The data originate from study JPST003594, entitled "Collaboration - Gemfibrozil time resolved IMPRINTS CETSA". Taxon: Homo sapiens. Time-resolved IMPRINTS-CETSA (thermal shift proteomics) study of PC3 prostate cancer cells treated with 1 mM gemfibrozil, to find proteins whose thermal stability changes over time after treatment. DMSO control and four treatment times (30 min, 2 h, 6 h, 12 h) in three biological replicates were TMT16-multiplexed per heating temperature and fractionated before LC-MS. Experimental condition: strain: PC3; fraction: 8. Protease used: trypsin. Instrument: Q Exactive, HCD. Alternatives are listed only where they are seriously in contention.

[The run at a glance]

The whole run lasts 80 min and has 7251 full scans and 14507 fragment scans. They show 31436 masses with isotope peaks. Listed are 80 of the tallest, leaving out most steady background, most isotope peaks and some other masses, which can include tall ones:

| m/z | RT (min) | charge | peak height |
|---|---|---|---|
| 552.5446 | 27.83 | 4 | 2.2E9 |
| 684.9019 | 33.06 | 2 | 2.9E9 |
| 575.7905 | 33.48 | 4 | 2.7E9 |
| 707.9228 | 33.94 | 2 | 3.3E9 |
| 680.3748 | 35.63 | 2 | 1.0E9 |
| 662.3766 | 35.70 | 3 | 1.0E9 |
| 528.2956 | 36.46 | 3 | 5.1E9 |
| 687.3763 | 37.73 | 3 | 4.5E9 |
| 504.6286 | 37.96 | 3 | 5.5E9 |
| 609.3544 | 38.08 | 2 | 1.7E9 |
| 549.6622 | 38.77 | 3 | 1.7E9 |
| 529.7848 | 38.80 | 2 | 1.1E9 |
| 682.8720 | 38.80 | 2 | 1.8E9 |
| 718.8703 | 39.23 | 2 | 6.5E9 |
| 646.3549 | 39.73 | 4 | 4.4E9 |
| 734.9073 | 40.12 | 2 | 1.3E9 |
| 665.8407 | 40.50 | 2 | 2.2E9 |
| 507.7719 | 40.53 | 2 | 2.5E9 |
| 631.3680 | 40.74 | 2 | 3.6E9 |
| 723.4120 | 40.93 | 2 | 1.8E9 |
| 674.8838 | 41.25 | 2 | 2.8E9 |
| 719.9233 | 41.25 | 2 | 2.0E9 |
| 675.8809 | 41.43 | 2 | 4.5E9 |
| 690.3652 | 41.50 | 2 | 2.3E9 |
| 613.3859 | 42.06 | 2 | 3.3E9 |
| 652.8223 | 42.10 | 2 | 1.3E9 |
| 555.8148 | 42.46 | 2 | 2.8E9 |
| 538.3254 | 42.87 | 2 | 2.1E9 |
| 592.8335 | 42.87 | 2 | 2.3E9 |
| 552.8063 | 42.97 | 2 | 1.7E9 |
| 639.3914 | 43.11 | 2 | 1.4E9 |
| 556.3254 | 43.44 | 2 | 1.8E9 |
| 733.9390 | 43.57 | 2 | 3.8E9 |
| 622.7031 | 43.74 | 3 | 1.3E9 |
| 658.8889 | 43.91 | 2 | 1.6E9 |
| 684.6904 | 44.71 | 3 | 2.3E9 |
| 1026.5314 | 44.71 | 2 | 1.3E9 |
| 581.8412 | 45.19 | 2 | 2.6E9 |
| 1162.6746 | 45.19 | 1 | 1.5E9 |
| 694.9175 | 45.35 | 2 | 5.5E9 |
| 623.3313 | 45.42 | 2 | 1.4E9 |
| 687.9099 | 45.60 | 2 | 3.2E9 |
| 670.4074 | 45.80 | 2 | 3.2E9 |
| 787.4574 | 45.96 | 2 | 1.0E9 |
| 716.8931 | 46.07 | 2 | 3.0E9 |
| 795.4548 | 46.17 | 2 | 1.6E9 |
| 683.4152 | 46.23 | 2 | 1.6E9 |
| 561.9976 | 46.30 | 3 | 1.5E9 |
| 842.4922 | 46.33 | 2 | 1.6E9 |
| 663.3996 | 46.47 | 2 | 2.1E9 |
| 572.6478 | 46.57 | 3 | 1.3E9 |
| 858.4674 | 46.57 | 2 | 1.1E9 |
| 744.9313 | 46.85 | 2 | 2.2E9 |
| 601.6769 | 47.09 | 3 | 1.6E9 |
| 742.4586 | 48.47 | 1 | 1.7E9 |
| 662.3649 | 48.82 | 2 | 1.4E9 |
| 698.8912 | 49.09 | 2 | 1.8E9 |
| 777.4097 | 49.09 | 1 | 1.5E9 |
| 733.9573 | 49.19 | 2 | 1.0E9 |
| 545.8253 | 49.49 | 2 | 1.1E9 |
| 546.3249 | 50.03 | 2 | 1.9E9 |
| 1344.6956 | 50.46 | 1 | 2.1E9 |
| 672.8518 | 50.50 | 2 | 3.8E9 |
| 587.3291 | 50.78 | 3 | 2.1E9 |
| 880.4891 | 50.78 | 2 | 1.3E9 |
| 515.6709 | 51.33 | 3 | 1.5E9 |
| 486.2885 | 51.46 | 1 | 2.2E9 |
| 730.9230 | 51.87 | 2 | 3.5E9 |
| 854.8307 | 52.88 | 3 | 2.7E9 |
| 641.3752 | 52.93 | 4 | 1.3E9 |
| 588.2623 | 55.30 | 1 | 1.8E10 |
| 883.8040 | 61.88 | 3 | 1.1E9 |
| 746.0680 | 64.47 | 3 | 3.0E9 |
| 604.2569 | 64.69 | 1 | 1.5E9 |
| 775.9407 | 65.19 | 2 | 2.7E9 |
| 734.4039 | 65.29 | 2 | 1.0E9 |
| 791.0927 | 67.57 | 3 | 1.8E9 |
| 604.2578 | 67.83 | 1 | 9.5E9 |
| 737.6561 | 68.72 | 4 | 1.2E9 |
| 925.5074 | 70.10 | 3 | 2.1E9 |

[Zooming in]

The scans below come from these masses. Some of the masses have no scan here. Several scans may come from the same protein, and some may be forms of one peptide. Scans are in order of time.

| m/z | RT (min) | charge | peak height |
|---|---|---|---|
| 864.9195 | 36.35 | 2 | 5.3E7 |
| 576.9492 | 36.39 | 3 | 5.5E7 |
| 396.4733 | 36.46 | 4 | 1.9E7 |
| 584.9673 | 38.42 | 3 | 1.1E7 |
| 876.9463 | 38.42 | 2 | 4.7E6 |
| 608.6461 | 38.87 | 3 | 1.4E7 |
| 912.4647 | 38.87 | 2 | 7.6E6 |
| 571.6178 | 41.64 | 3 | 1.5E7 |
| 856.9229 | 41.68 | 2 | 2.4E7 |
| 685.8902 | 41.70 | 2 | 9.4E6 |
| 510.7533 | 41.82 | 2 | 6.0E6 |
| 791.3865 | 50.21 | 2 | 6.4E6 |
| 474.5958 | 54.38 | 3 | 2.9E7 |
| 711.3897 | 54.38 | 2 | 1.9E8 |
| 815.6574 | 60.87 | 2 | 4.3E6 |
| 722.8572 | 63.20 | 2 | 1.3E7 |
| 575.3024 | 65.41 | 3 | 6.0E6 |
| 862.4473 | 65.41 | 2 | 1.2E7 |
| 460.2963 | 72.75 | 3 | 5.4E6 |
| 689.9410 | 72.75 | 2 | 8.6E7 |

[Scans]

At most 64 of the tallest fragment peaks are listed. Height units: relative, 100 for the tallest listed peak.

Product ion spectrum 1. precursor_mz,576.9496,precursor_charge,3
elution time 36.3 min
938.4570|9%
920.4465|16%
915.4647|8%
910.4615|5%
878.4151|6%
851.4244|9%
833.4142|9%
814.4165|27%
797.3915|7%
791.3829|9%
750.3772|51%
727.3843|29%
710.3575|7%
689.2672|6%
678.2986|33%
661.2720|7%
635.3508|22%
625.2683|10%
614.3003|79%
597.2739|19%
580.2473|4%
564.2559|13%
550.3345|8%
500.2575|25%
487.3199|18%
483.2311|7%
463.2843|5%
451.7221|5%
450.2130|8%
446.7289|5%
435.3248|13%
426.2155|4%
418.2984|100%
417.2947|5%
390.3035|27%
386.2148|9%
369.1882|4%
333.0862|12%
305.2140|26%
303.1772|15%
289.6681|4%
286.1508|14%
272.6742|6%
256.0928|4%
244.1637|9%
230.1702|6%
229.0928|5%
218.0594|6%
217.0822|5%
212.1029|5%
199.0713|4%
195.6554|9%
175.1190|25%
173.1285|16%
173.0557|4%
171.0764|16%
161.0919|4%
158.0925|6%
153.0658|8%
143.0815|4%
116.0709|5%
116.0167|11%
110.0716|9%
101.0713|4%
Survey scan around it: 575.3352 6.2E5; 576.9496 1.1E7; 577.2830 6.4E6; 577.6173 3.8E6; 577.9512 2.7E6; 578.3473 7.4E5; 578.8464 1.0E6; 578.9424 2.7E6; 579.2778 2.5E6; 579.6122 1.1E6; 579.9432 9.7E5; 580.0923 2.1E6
Peaks accounted for: 175.1190 (y1) | 303.1772 (y2) | 450.2130 (y3) | 564.2559 (y4) | 678.2986 (y5) | 791.3829 (y6) | 878.4151 (y7) | 418.2984 (b1) | 635.3508 (b3) | 750.3772 (b4) | 851.4244 (b5) | 938.4570 (b6) | 158.0925 (y1-NH3) | 286.1508 (y2-NH3) | 386.2148 (y3-CH4SO) | 500.2575 (y4-CH4SO) | 614.3003 (y5-CH4SO) | 661.2720 (y5-NH3) | 727.3843 (y6-CH4SO) | 814.4165 (y7-CH4SO) | 915.4647 (y8-CH4SO) | 833.4142 (b5-H2O) | 920.4465 (b6-H2O) | 390.3035 (a1) | 550.3345 (a2) | 910.4615 (a6) | 173.0557 (int. GD) | 199.0713 (int. DT-H2O) | 217.0822 (int. DT) | 218.0594 (int. C(cam)G) | 229.0928 (int. NN) | 333.0862 (int. C(cam)GD) | 101.0713 (imm(Q)) | 305.2140 (intact tag)
Proposed sequence: (tmtpro)-LC(cam)GDTSLNNM(ox)QR (99%)
Protein: Importin-5 (IPO5, O00410)

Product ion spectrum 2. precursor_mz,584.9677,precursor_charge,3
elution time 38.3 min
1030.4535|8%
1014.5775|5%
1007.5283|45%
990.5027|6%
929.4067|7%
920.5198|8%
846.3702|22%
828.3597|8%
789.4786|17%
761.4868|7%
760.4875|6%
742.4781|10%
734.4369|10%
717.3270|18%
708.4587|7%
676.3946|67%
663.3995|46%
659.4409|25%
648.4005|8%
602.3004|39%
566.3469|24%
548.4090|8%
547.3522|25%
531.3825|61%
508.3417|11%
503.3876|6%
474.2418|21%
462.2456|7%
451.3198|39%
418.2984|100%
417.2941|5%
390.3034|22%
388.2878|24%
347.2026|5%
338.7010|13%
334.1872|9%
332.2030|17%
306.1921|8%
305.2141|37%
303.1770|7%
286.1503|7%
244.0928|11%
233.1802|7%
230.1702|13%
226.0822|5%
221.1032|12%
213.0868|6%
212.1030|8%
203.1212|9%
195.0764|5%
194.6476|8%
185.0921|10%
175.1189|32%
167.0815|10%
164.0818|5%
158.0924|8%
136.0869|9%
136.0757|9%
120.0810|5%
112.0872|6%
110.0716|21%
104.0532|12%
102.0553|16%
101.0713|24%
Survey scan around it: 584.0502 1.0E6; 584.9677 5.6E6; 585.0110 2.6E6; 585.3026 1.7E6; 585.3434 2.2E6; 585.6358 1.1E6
Peaks accounted for: 175.1189 (y1) | 303.1770 (y2) | 474.2418 (y4) | 602.3004 (y5) | 717.3270 (y6) | 846.3702 (y7) | 418.2984 (b1) | 531.3825 (b2) | 659.4409 (b3) | 760.4875 (b4) | 158.0924 (y1-NH3) | 286.1503 (y2-NH3) | 828.3597 (y7-H2O) | 929.4067 (y8-CH4SO) | 1030.4535 (y9-CH4SO) | 742.4781 (b4-H2O) | 390.3034 (a1) | 503.3876 (a2) | 101.0713 (imm(Q)) | 102.0553 (imm(E)) | 104.0532 (imm(M)) | 112.0872 (imm(R-NH3)) | 305.2141 (intact tag)
Proposed sequence: (tmtpro)-LLQTM(ox)EDQGNQR (99%)
Protein: Importin-5 (IPO5, O00410)

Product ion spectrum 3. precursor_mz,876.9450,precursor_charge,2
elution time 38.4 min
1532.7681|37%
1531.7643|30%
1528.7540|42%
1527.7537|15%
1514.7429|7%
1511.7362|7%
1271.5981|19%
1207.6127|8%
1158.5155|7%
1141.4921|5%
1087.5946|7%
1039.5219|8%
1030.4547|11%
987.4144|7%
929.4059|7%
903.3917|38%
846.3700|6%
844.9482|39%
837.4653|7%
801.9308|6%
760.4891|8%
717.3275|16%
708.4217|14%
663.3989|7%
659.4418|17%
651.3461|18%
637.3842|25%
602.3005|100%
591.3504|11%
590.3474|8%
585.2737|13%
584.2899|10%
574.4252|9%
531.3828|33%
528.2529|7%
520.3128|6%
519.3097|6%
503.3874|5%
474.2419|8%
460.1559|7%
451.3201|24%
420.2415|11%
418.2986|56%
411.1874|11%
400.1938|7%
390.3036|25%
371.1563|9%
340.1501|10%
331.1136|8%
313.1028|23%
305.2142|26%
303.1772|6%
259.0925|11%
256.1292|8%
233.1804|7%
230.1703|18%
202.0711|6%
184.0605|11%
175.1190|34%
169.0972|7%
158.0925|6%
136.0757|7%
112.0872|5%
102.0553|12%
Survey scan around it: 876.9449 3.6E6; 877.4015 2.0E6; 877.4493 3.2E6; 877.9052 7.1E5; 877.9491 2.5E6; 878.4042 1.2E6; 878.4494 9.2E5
The same neutral mass as scan 2, in a different charge state and at about the same time. Shared peaks include scan 2's b3, b4, y1, y2, y4, y5, y6 and y7.
Peaks accounted for: 175.1190 (y1) | 303.1772 (y2) | 474.2419 (y4) | 602.3005 (y5) | 717.3275 (y6) | 846.3700 (y7) | 418.2986 (b1) | 531.3828 (b2) | 659.4418 (b3) | 760.4891 (b4) | 158.0925 (y1-NH3) | 400.1938 (y3-NH3) | 585.2737 (y5-NH3) | 929.4059 (y8-CH4SO) | 1030.4547 (y9-CH4SO) | 1158.5155 (y10-CH4SO) | 1271.5981 (y11-CH4SO) | 1087.5946 (b7-CH4SO) | 390.3036 (a1) | 503.3874 (a2) | 844.9482 (parent-CH4SO 2+) | 102.0553 (imm(E)) | 112.0872 (imm(R-NH3)) | 305.2142 (intact tag)
Proposed sequence: (tmtpro)-LLQTM(ox)EDQGNQR (99%)
Protein: Importin-5 (IPO5, O00410)

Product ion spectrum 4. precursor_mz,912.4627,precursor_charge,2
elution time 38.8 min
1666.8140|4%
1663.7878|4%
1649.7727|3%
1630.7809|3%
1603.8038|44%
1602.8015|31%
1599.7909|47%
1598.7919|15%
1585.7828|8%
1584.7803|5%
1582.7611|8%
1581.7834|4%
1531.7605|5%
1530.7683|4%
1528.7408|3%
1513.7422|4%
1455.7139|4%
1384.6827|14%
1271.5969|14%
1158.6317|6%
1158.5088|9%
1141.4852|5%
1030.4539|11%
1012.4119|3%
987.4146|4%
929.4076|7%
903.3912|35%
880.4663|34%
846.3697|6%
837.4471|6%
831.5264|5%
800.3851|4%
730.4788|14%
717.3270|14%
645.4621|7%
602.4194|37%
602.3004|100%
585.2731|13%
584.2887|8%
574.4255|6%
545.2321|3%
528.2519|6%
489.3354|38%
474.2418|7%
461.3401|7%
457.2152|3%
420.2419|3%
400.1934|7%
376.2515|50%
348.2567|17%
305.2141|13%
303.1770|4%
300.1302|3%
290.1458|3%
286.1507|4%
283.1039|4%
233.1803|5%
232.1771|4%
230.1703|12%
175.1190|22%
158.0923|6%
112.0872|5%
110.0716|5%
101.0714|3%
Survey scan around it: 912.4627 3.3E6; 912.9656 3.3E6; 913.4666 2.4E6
Against scan 2, the neutral mass is about 71.03 Da heavier. Recurring here: that scan's y1, y2, y4, y5, y6 and y7. Shifted by that mass: that scan's b1 to 489.3354 (b2 here), b2 to 602.4194 (b3 here), b3 to 730.4788 (b4 here), b4 to 831.5264 (b5 here).
Peaks accounted for: 175.1190 (y1) | 303.1770 (y2) | 474.2418 (y4) | 602.3004 (y5) | 717.3270 (y6) | 846.3697 (y7) | 376.2515 (b1) | 489.3354 (b2) | 602.4194 (b3) | 730.4788 (b4) | 831.5264 (b5) | 158.0923 (y1-NH3) | 286.1507 (y2-NH3) | 400.1934 (y3-NH3) | 457.2152 (y4-NH3) | 585.2731 (y5-NH3) | 929.4076 (y8-CH4SO) | 1030.4539 (y9-CH4SO) | 1158.5088 (y10-CH4SO) | 1271.5969 (y11-CH4SO) | 1384.6827 (y12-CH4SO) | 1158.6317 (b8-CH4SO) | 348.2567 (a1) | 461.3401 (a2) | 574.4255 (a3) | 880.4663 (parent-CH4SO 2+) | 300.1302 (int. QGN) | 101.0714 (imm(Q)) | 112.0872 (imm(R-NH3)) | 305.2141 (intact tag)
Proposed sequence: (tmtpro)-ALLQTM(ox)EDQGNQR (99%)
Protein: Importin-5 (IPO5, O00410)

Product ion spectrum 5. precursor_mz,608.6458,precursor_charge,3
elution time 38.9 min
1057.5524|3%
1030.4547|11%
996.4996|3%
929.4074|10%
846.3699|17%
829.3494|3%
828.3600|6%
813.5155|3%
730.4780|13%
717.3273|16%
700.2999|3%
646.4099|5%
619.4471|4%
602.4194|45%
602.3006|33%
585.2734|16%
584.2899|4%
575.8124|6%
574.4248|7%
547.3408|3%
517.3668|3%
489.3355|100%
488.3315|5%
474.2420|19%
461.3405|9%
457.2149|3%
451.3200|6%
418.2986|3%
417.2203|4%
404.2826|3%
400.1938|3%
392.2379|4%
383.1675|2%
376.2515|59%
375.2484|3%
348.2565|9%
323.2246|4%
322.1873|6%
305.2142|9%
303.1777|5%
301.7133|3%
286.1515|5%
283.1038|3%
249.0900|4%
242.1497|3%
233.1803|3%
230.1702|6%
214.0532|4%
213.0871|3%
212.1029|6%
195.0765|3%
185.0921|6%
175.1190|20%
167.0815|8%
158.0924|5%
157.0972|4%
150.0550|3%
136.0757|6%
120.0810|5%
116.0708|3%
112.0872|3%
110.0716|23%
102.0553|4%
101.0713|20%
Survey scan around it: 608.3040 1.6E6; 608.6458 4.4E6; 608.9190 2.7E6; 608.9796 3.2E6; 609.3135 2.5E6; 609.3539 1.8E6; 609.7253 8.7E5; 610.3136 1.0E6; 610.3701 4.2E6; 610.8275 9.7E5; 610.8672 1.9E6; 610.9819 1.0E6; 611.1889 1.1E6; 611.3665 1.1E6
Same neutral mass as scan 4, at another charge and at about the same time. Recurring here: that scan's b3, b4, y1, y2, y4, y5, y6 and y7.
Peaks accounted for: 175.1190 (y1) | 303.1777 (y2) | 417.2203 (y3) | 474.2420 (y4) | 602.3006 (y5) | 717.3273 (y6) | 846.3699 (y7) | 376.2515 (b1) | 489.3355 (b2) | 602.4194 (b3) | 730.4780 (b4) | 158.0924 (y1-NH3) | 286.1515 (y2-NH3) | 400.1938 (y3-NH3) | 457.2149 (y4-NH3) | 585.2734 (y5-NH3) | 700.2999 (y6-NH3) | 828.3600 (y7-H2O) | 829.3494 (y7-NH3) | 929.4074 (y8-CH4SO) | 1030.4547 (y9-CH4SO) | 813.5155 (b5-H2O) | 348.2565 (a1) | 461.3405 (a2) | 574.4248 (a3) | 242.1497 (int. LQ) | 249.0900 (int. TM(ox)) | 101.0713 (imm(Q)) | 102.0553 (imm(E)) | 112.0872 (imm(R-NH3)) | 305.2142 (intact tag)
Proposed sequence: (tmtpro)-ALLQTM(ox)EDQGNQR (99%)
Protein: Importin-5 (IPO5, O00410)

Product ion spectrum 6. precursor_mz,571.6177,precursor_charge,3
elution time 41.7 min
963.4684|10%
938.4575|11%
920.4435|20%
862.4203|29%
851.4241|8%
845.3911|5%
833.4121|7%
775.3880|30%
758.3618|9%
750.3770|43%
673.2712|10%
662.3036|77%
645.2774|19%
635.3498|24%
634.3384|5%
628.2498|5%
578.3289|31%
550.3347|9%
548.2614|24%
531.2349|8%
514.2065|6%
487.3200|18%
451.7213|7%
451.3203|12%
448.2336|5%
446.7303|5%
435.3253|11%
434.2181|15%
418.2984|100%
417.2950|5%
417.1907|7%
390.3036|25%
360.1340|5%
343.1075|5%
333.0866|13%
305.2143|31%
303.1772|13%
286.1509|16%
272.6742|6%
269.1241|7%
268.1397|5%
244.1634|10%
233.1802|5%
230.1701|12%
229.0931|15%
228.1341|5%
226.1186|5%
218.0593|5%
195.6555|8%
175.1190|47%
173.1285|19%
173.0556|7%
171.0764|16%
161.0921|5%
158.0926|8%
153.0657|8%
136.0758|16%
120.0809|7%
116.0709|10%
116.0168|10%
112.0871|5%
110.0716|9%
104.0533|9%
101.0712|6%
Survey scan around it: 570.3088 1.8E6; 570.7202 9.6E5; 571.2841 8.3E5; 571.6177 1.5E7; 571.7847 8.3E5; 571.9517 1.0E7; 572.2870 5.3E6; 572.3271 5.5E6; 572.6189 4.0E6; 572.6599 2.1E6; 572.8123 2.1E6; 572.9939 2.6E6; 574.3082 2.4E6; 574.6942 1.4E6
Relative to scan 1, this peptide measures about 16.00 Da lighter. Shared peaks include that scan's b1, b3, b4, b5, b6, y1 and y2. Moved by the same mass: scan 1's y3 to 434.2181, y4 to 548.2614, y5 to 662.3036, y6 to 775.3880, y7 to 862.4203.
Peaks accounted for: 175.1190 (y1) | 303.1772 (y2) | 434.2181 (y3) | 548.2614 (y4) | 662.3036 (y5) | 775.3880 (y6) | 862.4203 (y7) | 963.4684 (y8) | 418.2984 (b1) | 578.3289 (b2) | 635.3498 (b3) | 750.3770 (b4) | 851.4241 (b5) | 938.4575 (b6) | 158.0926 (y1-NH3) | 286.1509 (y2-NH3) | 417.1907 (y3-NH3) | 531.2349 (y4-NH3) | 645.2774 (y5-NH3) | 758.3618 (y6-NH3) | 845.3911 (y7-NH3) | 833.4121 (b5-H2O) | 920.4435 (b6-H2O) | 390.3036 (a1) | 550.3347 (a2) | 173.0556 (int. GD) | 218.0593 (int. C(cam)G) | 228.1341 (int. LN) | 229.0931 (int. NN) | 333.0866 (int. C(cam)GD) | 360.1340 (int. NNM) | 101.0712 (imm(Q)) | 104.0533 (imm(M)) | 112.0871 (imm(R-NH3)) | 305.2143 (intact tag)
Proposed sequence: (tmtpro)-LC(cam)GDTSLNNMQR (99%)
Protein: Importin-5 (IPO5, O00410)

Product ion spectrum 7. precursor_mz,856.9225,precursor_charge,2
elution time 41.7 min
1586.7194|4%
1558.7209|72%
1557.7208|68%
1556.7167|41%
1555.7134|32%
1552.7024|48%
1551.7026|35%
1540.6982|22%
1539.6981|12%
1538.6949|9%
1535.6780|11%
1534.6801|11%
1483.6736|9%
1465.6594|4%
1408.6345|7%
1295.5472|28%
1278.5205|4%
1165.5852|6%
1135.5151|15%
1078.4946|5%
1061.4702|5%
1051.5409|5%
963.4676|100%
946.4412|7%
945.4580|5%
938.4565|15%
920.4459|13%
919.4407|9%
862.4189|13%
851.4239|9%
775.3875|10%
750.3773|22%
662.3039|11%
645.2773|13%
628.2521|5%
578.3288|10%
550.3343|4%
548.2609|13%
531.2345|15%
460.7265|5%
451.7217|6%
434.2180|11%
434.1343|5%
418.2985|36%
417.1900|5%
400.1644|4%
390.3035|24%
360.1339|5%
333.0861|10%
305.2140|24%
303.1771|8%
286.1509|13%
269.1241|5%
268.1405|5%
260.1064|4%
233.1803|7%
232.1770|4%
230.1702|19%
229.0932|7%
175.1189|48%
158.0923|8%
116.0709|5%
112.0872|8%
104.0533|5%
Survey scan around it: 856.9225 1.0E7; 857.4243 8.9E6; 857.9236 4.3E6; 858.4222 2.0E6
The same neutral mass as scan 6, in a different charge state and at about the same time. The peaks in common include scan 6's y1, y2, y3, y4, y5, y6, y7 and y8.
Peaks accounted for: 175.1189 (y1) | 303.1771 (y2) | 434.2180 (y3) | 548.2609 (y4) | 662.3039 (y5) | 775.3875 (y6) | 862.4189 (y7) | 963.4676 (y8) | 1078.4946 (y9) | 1135.5151 (y10) | 1295.5472 (y11) | 418.2985 (b1) | 578.3288 (b2) | 750.3773 (b4) | 851.4239 (b5) | 938.4565 (b6) | 1051.5409 (b7) | 1165.5852 (b8) | 158.0923 (y1-NH3) | 286.1509 (y2-NH3) | 417.1900 (y3-NH3) | 531.2345 (y4-NH3) | 645.2773 (y5-NH3) | 945.4580 (y8-H2O) | 946.4412 (y8-NH3) | 1061.4702 (y9-NH3) | 1278.5205 (y11-NH3) | 920.4459 (b6-H2O) | 390.3035 (a1) | 550.3343 (a2) | 229.0932 (int. NN) | 260.1064 (int. MQ) | 333.0861 (int. C(cam)GD) | 360.1339 (int. NNM) | 434.1343 (int. C(cam)GDT) | 104.0533 (imm(M)) | 112.0872 (imm(R-NH3)) | 305.2140 (intact tag)
Proposed sequence: (tmtpro)-LC(cam)GDTSLNNMQR (99%)
Protein: Importin-5 (IPO5, O00410)

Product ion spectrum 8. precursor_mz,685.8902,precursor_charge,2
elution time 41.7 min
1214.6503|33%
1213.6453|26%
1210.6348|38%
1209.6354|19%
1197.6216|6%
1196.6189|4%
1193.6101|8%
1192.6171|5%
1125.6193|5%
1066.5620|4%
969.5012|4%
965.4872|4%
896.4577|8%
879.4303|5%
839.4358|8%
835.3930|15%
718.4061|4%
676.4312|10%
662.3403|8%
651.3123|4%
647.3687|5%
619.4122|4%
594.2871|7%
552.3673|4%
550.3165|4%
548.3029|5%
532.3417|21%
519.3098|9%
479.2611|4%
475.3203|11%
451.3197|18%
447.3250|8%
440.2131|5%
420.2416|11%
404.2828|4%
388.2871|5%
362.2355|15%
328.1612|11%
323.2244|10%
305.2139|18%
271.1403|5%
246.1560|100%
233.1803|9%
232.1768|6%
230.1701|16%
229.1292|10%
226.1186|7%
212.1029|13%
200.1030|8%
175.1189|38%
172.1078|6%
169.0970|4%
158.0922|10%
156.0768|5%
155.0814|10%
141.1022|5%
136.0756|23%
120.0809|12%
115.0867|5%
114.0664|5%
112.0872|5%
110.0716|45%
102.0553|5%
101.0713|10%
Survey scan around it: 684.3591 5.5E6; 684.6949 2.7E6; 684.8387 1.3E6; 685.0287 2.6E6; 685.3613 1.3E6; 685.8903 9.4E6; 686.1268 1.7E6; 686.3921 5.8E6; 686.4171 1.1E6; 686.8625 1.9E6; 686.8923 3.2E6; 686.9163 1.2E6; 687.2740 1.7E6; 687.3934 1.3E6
Peaks accounted for: 175.1189 (y1) | 246.1560 (y2) | 839.4358 (y8) | 896.4577 (y9) | 362.2355 (b1) | 475.3203 (b2) | 532.3417 (b3) | 1125.6193 (b9) | 158.0922 (y1-NH3) | 229.1292 (y2-NH3) | 879.4303 (y9-NH3) | 447.3250 (a2) | 212.1029 (int. GPG) | 440.2131 (int. PNLD) | 479.2611 (int. PGPNL) | 594.2871 (int. PGPNLD) | 112.0872 (imm(R-NH3)) | 305.2139 (intact tag)
Proposed sequence: (tmtpro)-GLGPGPNLDAR (99%)
Protein: Decreased expression in renal and prostate cancer protein (DERPC, P0CG12)

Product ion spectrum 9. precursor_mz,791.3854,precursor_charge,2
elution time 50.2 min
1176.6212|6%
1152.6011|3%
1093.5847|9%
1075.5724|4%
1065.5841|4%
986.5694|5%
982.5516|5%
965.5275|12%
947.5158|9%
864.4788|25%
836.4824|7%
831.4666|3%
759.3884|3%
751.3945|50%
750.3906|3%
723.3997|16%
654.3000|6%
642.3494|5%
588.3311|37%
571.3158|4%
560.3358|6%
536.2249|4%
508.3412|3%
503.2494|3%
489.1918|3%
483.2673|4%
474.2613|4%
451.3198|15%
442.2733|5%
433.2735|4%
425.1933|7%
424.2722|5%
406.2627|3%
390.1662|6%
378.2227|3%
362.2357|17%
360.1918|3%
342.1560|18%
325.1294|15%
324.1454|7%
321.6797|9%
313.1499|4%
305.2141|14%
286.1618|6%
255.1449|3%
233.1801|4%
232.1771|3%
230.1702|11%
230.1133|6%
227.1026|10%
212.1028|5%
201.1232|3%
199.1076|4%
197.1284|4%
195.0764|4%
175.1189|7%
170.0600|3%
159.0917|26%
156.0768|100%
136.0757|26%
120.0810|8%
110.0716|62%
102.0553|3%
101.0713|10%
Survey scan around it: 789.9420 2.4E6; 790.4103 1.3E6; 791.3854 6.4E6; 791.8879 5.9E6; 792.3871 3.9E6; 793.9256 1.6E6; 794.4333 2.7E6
Peaks accounted for: 156.0768 (y1) | 342.1560 (y2) | 489.1918 (y3) | 362.2357 (b1) | 588.3311 (b3) | 751.3945 (b4) | 864.4788 (b5) | 965.5275 (b6) | 1093.5847 (b7) | 324.1454 (y2-H2O) | 425.1933 (y3-CH4SO) | 654.3000 (y5-CH4SO) | 947.5158 (b6-H2O) | 1075.5724 (b7-H2O) | 1176.6212 (b8-CH4SO) | 560.3358 (a3) | 723.3997 (a4) | 836.4824 (a5) | 1065.5841 (a7) | 759.3884 (parent-CH4SO 2+) | 199.1076 (int. PE-CO) | 212.1028 (int. TQ-H2O) | 227.1026 (int. PE) | 230.1133 (int. TQ) | 390.1662 (int. PEY) | 503.2494 (int. PEYL) | 101.0713 (imm(Q)) | 102.0553 (imm(E)) | 110.0716 (imm(H)) | 136.0757 (imm(Y)) | 159.0917 (imm(W)) | 305.2141 (intact tag)
Proposed sequence: (tmtpro)-GPEYLTQM(ox)WH (99%)
Protein: Importin-5 (IPO5, O00410)

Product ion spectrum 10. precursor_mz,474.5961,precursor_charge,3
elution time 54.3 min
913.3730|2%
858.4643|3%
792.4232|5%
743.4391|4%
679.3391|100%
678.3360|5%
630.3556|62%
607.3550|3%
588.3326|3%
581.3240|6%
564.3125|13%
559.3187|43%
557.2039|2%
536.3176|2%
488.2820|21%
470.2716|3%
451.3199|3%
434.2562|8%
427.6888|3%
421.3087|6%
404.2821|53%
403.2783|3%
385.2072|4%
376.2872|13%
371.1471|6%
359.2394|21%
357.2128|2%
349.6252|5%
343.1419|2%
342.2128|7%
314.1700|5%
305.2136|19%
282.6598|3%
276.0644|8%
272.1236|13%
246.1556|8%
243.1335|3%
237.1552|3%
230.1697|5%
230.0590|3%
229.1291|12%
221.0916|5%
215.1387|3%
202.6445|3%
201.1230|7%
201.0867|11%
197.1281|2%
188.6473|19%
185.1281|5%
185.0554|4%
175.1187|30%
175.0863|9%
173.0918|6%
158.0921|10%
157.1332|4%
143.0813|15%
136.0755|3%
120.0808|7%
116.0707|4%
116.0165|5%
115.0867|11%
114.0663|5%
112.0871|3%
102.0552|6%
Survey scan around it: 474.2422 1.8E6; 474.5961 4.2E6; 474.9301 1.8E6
Peaks accounted for: 175.1187 (y1) | 246.1556 (y2) | 359.2394 (y3) | 488.2820 (y4) | 559.3187 (y5) | 630.3556 (y6) | 743.4391 (y7) | 858.4643 (y8) | 404.2821 (b1) | 564.3125 (b2) | 679.3391 (b3) | 792.4232 (b4) | 158.0921 (y1-NH3) | 229.1291 (y2-NH3) | 342.2128 (y3-NH3) | 470.2716 (y4-H2O) | 376.2872 (a1) | 536.3176 (a2) | 115.0867 (int. AA-CO) | 143.0813 (int. AA) | 157.1332 (int. IA-CO) | 173.0918 (int. AE-CO) | 185.1281 (int. IA) | 201.0867 (int. AE) | 215.1387 (int. EL-CO) | 243.1335 (int. EL) | 272.1236 (int. AAE) | 276.0644 (int. C(cam)D) | 314.1700 (int. AEL) | 385.2072 (int. IAAE) | 102.0552 (imm(E)) | 112.0871 (imm(R-NH3)) | 305.2136 (intact tag)
Proposed sequence: (tmtpro)-VC(cam)DIAAELAR (99%)
Protein: Importin-5 (IPO5, O00410)

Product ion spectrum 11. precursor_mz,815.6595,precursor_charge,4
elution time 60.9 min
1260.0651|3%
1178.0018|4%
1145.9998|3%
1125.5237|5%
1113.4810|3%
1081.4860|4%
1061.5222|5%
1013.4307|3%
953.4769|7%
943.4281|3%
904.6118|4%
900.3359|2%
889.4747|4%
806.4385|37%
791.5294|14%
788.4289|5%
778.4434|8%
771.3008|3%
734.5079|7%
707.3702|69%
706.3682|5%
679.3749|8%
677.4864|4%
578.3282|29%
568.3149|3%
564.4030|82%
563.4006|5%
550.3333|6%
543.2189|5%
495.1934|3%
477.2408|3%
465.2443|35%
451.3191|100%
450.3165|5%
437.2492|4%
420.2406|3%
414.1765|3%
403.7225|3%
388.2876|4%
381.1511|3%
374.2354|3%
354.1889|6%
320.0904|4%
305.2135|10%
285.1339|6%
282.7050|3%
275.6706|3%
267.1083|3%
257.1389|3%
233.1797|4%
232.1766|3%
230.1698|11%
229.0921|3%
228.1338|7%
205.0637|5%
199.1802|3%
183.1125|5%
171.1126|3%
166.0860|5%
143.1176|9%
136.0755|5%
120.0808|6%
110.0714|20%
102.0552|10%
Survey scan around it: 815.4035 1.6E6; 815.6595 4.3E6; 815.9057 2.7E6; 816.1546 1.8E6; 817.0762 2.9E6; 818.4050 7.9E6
Peaks accounted for: 451.3191 (y1) | 564.4030 (y2) | 282.7050 (y2 2+) | 677.4864 (y3) | 734.5079 (y4) | 791.5294 (y5) | 904.6118 (y6) | 465.2443 (b1) | 578.3282 (b2) | 707.3702 (b3) | 806.4385 (b4) | 953.4769 (b5) | 1125.5237 (b7) | 1113.4810 (b16 2+) | 1178.0018 (b17 2+) | 889.4747 (b5-CH4SO) | 1061.5222 (b7-CH4SO) | 437.2492 (a1) | 550.3333 (a2) | 679.3749 (a3) | 778.4434 (a4) | 143.1176 (int. LG-CO) | 171.1126 (int. LG) | 205.0637 (int. M(ox)G) | 228.1338 (int. LN) | 229.0921 (int. NN) | 257.1389 (int. HF-CO) | 267.1083 (int. EH) | 285.1339 (int. HF) | 320.0904 (int. M(ox)GD) | 381.1511 (int. NEH) | 414.1765 (int. EHF) | 495.1934 (int. NNEH) | 543.2189 (int. EHFE) | 102.0552 (imm(E)) | 110.0714 (imm(H)) | 120.0808 (imm(F)) | 305.2135 (intact tag)
Proposed sequence: (tmtpro)-C(cam)IEVM(ox)GDGC(cam)LNNEHFEELGGILK(tmtpro) isolated at M+1 (99%)
Protein: Importin-5 (IPO5, O00410)

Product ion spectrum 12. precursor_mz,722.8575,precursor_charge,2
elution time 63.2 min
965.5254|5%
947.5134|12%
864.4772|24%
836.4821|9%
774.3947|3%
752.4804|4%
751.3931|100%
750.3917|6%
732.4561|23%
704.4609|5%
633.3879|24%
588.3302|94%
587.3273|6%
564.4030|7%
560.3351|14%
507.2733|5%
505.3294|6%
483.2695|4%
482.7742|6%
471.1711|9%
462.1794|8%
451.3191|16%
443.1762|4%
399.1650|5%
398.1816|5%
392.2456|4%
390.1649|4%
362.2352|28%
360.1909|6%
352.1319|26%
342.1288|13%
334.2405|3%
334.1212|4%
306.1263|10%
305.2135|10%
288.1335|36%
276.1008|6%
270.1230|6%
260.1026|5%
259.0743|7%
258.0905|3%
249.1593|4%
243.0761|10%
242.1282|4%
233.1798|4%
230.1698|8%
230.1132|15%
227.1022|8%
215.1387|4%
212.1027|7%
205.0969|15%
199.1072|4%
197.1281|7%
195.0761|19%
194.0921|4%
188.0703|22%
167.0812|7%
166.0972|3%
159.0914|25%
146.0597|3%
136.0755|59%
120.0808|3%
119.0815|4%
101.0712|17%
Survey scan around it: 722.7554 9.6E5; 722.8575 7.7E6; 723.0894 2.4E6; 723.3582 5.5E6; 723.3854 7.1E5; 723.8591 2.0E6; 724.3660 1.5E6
Compared with scan 9, the neutral mass is about 137.06 Da lighter. Recurring here: that scan's b1, b3, b4, b5 and b6. Moved by the same mass: that scan's y2 to 205.0969 (y1 here), y3 to 352.1319 (y2 here).
Peaks accounted for: 205.0969 (y1) | 352.1319 (y2) | 362.2352 (b1) | 588.3302 (b3) | 751.3931 (b4) | 864.4772 (b5) | 965.5254 (b6) | 288.1335 (y2-CH4SO) | 334.1212 (y2-H2O) | 462.1794 (y3-H2O) | 947.5134 (b6-H2O) | 334.2405 (a1) | 560.3351 (a3) | 836.4821 (a5) | 197.1281 (int. LT-H2O) | 199.1072 (int. PE-CO) | 212.1027 (int. TQ-H2O) | 215.1387 (int. LT) | 227.1022 (int. PE) | 230.1132 (int. TQ) | 276.1008 (int. QM(ox)) | 390.1649 (int. PEY) | 101.0712 (imm(Q)) | 136.0755 (imm(Y)) | 159.0914 (imm(W)) | 305.2135 (intact tag)
Proposed sequence: (tmtpro)-GPEYLTQM(ox)W (99%)
Protein: Importin-5 (IPO5, O00410)

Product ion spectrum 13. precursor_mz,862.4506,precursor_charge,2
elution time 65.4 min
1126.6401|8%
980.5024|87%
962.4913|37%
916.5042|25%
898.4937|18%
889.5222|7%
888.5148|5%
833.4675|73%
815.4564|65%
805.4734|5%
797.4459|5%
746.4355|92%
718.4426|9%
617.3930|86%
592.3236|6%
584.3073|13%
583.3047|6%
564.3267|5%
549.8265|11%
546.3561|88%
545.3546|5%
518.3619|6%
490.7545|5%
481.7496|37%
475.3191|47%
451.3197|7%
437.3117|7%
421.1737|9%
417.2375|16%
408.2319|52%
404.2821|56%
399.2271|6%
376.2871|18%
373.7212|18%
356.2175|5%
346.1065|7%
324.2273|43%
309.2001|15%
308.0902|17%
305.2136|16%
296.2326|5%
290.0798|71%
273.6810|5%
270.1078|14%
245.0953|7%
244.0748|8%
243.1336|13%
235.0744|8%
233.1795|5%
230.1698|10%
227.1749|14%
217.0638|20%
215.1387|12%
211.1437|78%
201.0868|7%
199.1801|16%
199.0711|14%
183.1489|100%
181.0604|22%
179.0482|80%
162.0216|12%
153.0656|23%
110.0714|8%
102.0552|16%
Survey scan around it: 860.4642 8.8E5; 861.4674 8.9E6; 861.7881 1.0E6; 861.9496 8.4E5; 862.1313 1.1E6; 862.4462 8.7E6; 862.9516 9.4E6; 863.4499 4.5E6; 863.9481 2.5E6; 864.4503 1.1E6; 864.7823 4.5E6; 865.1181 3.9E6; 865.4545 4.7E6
Peaks accounted for: 179.0482 (y1) | 308.0902 (y2) | 421.1737 (y3) | 404.2821 (b1) | 475.3191 (b2) | 546.3561 (b3) | 617.3930 (b4) | 746.4355 (b5) | 833.4675 (b6) | 980.5024 (b7) | 290.0798 (y2-H2O) | 815.4564 (b6-H2O) | 916.5042 (b7-CH4SO) | 962.4913 (b7-H2O) | 1126.6401 (b9-CH4SO) | 376.2871 (a1) | 518.3619 (a3) | 718.4426 (a5) | 805.4734 (a6) | 183.1489 (int. PL-CO) | 199.1801 (int. LL-CO) | 201.0868 (int. AE) | 211.1437 (int. PL) | 215.1387 (int. LE-CO) | 217.0638 (int. SM(ox)-H2O) | 227.1749 (int. LL) | 235.0744 (int. SM(ox)) | 243.1336 (int. LE) | 245.0953 (int. M(ox)P) | 324.2273 (int. PLL) | 356.2175 (int. LLE) | 437.3117 (int. PLLL) | 102.0552 (imm(E)) | 305.2136 (intact tag)
Proposed sequence: (tmtpro)-VAAAESM(ox)PLLLEC(cam) (99%)
Protein: Importin-5 (IPO5, O00410)

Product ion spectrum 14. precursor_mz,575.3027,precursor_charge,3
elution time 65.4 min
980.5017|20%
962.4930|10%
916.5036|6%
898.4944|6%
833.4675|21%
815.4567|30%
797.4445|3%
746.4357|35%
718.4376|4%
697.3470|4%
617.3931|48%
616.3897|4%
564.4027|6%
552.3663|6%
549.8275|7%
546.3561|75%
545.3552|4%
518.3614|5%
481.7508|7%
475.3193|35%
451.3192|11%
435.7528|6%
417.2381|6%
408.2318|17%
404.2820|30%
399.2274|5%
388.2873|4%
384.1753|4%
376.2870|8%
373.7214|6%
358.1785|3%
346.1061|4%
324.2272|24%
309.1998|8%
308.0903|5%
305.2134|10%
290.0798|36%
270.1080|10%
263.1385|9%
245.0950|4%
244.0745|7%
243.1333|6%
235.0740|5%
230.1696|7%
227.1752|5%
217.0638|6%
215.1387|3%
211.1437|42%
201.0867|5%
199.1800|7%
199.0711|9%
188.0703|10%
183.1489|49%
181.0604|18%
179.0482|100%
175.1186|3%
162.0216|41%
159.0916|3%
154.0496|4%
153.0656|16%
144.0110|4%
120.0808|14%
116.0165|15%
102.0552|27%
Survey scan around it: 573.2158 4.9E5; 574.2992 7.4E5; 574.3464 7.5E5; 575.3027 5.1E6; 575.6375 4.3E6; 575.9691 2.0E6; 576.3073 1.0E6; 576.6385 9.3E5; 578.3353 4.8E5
Same neutral mass as scan 13, at another charge and at about the same time. The peaks in common include scan 13's b2, b3, b4, b5, b6, b7, y1 and y2.
Peaks accounted for: 179.0482 (y1) | 308.0903 (y2) | 404.2820 (b1) | 475.3193 (b2) | 546.3561 (b3) | 617.3931 (b4) | 746.4357 (b5) | 833.4675 (b6) | 980.5017 (b7) | 290.0798 (y2-H2O) | 815.4567 (b6-H2O) | 916.5036 (b7-CH4SO) | 962.4930 (b7-H2O) | 376.2870 (a1) | 518.3614 (a3) | 718.4376 (a5) | 183.1489 (int. PL-CO) | 199.1800 (int. LL-CO) | 201.0867 (int. AE) | 211.1437 (int. PL) | 215.1387 (int. LE-CO) | 217.0638 (int. SM(ox)-H2O) | 227.1752 (int. LL) | 235.0740 (int. SM(ox)) | 243.1333 (int. LE) | 245.0950 (int. M(ox)P) | 324.2272 (int. PLL) | 358.1785 (int. M(ox)PL) | 102.0552 (imm(E)) | 305.2134 (intact tag)
Proposed sequence: (tmtpro)-VAAAESM(ox)PLLLEC(cam) (99%)
Protein: Importin-5 (IPO5, O00410)

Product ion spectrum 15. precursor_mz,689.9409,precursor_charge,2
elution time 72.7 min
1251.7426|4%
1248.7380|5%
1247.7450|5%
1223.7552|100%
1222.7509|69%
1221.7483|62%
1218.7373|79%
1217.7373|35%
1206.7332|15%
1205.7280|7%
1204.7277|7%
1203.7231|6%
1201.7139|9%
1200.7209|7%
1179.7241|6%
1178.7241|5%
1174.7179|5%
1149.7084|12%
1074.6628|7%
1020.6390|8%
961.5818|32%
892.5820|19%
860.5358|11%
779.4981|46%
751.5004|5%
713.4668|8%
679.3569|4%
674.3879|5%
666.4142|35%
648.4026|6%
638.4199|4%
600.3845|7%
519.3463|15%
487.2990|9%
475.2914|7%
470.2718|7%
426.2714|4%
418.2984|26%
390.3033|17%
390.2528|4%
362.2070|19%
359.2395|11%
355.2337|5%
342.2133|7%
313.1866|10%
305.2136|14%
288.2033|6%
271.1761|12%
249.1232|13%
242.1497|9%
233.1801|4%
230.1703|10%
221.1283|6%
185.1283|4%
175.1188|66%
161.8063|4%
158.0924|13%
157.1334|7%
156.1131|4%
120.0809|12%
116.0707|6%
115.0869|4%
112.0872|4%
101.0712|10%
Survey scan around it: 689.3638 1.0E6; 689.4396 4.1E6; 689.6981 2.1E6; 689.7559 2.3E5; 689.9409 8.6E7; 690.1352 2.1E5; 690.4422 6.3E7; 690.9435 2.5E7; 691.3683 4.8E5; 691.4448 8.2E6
Peaks accounted for: 175.1188 (y1) | 288.2033 (y2) | 359.2395 (y3) | 487.2990 (y4) | 600.3845 (y5) | 713.4668 (y6) | 860.5358 (y7) | 961.5818 (y8) | 418.2984 (b1) | 519.3463 (b2) | 666.4142 (b3) | 779.4981 (b4) | 892.5820 (b5) | 1020.6390 (b6) | 158.0924 (y1-NH3) | 271.1761 (y2-NH3) | 342.2133 (y3-NH3) | 470.2718 (y4-NH3) | 648.4026 (b3-H2O) | 390.3033 (a1) | 638.4199 (a3) | 751.5004 (a4) | 313.1866 (int. LQA) | 355.2337 (int. LLQ) | 362.2070 (int. TFL) | 426.2714 (int. LLQA) | 475.2914 (int. TFLL) | 101.0712 (imm(Q)) | 112.0872 (imm(R-NH3)) | 120.0809 (imm(F)) | 305.2136 (intact tag)
Proposed sequence: (tmtpro)-ITFLLQAIR (99%)
Protein: Importin-5 (IPO5, O00410)

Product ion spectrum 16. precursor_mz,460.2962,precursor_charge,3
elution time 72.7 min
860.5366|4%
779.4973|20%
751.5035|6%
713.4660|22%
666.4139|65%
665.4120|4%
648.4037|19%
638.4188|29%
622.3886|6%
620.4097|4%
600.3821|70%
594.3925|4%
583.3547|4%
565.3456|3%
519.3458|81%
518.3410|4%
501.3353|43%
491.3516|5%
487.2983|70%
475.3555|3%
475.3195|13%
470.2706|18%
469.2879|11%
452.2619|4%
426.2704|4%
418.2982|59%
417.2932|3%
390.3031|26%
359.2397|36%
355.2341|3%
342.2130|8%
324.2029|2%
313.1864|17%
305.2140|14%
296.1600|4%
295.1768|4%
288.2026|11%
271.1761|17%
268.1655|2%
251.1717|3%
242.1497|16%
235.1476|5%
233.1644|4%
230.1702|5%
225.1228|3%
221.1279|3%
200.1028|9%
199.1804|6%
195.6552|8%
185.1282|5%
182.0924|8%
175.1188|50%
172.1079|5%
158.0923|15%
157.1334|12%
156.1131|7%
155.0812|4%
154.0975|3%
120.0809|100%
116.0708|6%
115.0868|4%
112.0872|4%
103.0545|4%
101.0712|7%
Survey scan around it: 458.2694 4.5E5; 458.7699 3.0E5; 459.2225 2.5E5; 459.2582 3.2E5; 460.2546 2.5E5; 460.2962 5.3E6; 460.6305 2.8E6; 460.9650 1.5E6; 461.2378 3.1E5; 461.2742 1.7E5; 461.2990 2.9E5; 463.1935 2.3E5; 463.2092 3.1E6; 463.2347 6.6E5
Same neutral mass as scan 15, in a different charge state and at about the same time. Shared peaks include scan 15's b4, y1, y2, y3, y4, y5, y6 and y7.
Peaks accounted for: 175.1188 (y1) | 288.2026 (y2) | 359.2397 (y3) | 487.2983 (y4) | 600.3821 (y5) | 713.4660 (y6) | 860.5366 (y7) | 418.2982 (b1) | 519.3458 (b2) | 666.4139 (b3) | 779.4973 (b4) | 158.0923 (y1-NH3) | 271.1761 (y2-NH3) | 342.2130 (y3-NH3) | 469.2879 (y4-H2O) | 470.2706 (y4-NH3) | 583.3547 (y5-NH3) | 501.3353 (b2-H2O) | 648.4037 (b3-H2O) | 390.3031 (a1) | 491.3516 (a2) | 638.4188 (a3) | 751.5035 (a4) | 157.1334 (int. AI-CO) | 172.1079 (int. QA-CO) | 185.1282 (int. AI) | 200.1028 (int. QA) | 242.1497 (int. LQ) | 313.1864 (int. LQA) | 355.2341 (int. LLQ) | 426.2704 (int. LLQA) | 101.0712 (imm(Q)) | 112.0872 (imm(R-NH3)) | 120.0809 (imm(F)) | 305.2140 (intact tag)
Proposed sequence: (tmtpro)-ITFLLQAIR (99%)
Protein: Importin-5 (IPO5, O00410)

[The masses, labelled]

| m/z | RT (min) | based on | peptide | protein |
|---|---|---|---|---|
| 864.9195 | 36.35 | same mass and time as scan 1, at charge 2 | (tmtpro)-LC(cam)GDTSLNNM(ox)QR | IPO5 |
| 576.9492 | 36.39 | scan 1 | (tmtpro)-LC(cam)GDTSLNNM(ox)QR | IPO5 |
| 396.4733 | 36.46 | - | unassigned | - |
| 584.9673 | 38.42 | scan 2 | (tmtpro)-LLQTM(ox)EDQGNQR | IPO5 |
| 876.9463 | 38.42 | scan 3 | (tmtpro)-LLQTM(ox)EDQGNQR | IPO5 |
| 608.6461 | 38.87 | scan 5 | (tmtpro)-ALLQTM(ox)EDQGNQR | IPO5 |
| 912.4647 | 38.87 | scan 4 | (tmtpro)-ALLQTM(ox)EDQGNQR | IPO5 |
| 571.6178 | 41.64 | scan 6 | (tmtpro)-LC(cam)GDTSLNNMQR | IPO5 |
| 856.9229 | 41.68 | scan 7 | (tmtpro)-LC(cam)GDTSLNNMQR | IPO5 |
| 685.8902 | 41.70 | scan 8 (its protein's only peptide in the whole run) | (tmtpro)-GLGPGPNLDAR | DERPC (rests on one peptide) |
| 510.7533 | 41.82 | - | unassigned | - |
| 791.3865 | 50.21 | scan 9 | (tmtpro)-GPEYLTQM(ox)WH | IPO5 |
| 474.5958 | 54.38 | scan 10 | (tmtpro)-VC(cam)DIAAELAR | IPO5 |
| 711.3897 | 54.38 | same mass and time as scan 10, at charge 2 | (tmtpro)-VC(cam)DIAAELAR | IPO5 |
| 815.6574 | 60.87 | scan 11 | (tmtpro)-C(cam)IEVM(ox)GDGC(cam)LNNEHFEELGGILK(tmtpro) isolated at M+1 | IPO5 |
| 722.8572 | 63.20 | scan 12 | (tmtpro)-GPEYLTQM(ox)W | IPO5 |
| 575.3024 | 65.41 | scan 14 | (tmtpro)-VAAAESM(ox)PLLLEC(cam) | IPO5 |
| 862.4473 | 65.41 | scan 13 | (tmtpro)-VAAAESM(ox)PLLLEC(cam) | IPO5 |
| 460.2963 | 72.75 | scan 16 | (tmtpro)-ITFLLQAIR | IPO5 |
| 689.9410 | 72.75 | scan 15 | (tmtpro)-ITFLLQAIR | IPO5 |

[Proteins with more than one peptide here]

- Scans 1, 2, 3, 4, 5, 6, 7, 9, 10, 11, 12, 13, 14, 15 and 16: 9 peptides of Importin-5 (IPO5, O00410). These scans cover residues 42-50, 109-118, 265-276, 445-457, 721-733, 738-747 and 776-798 of its 1097 residues.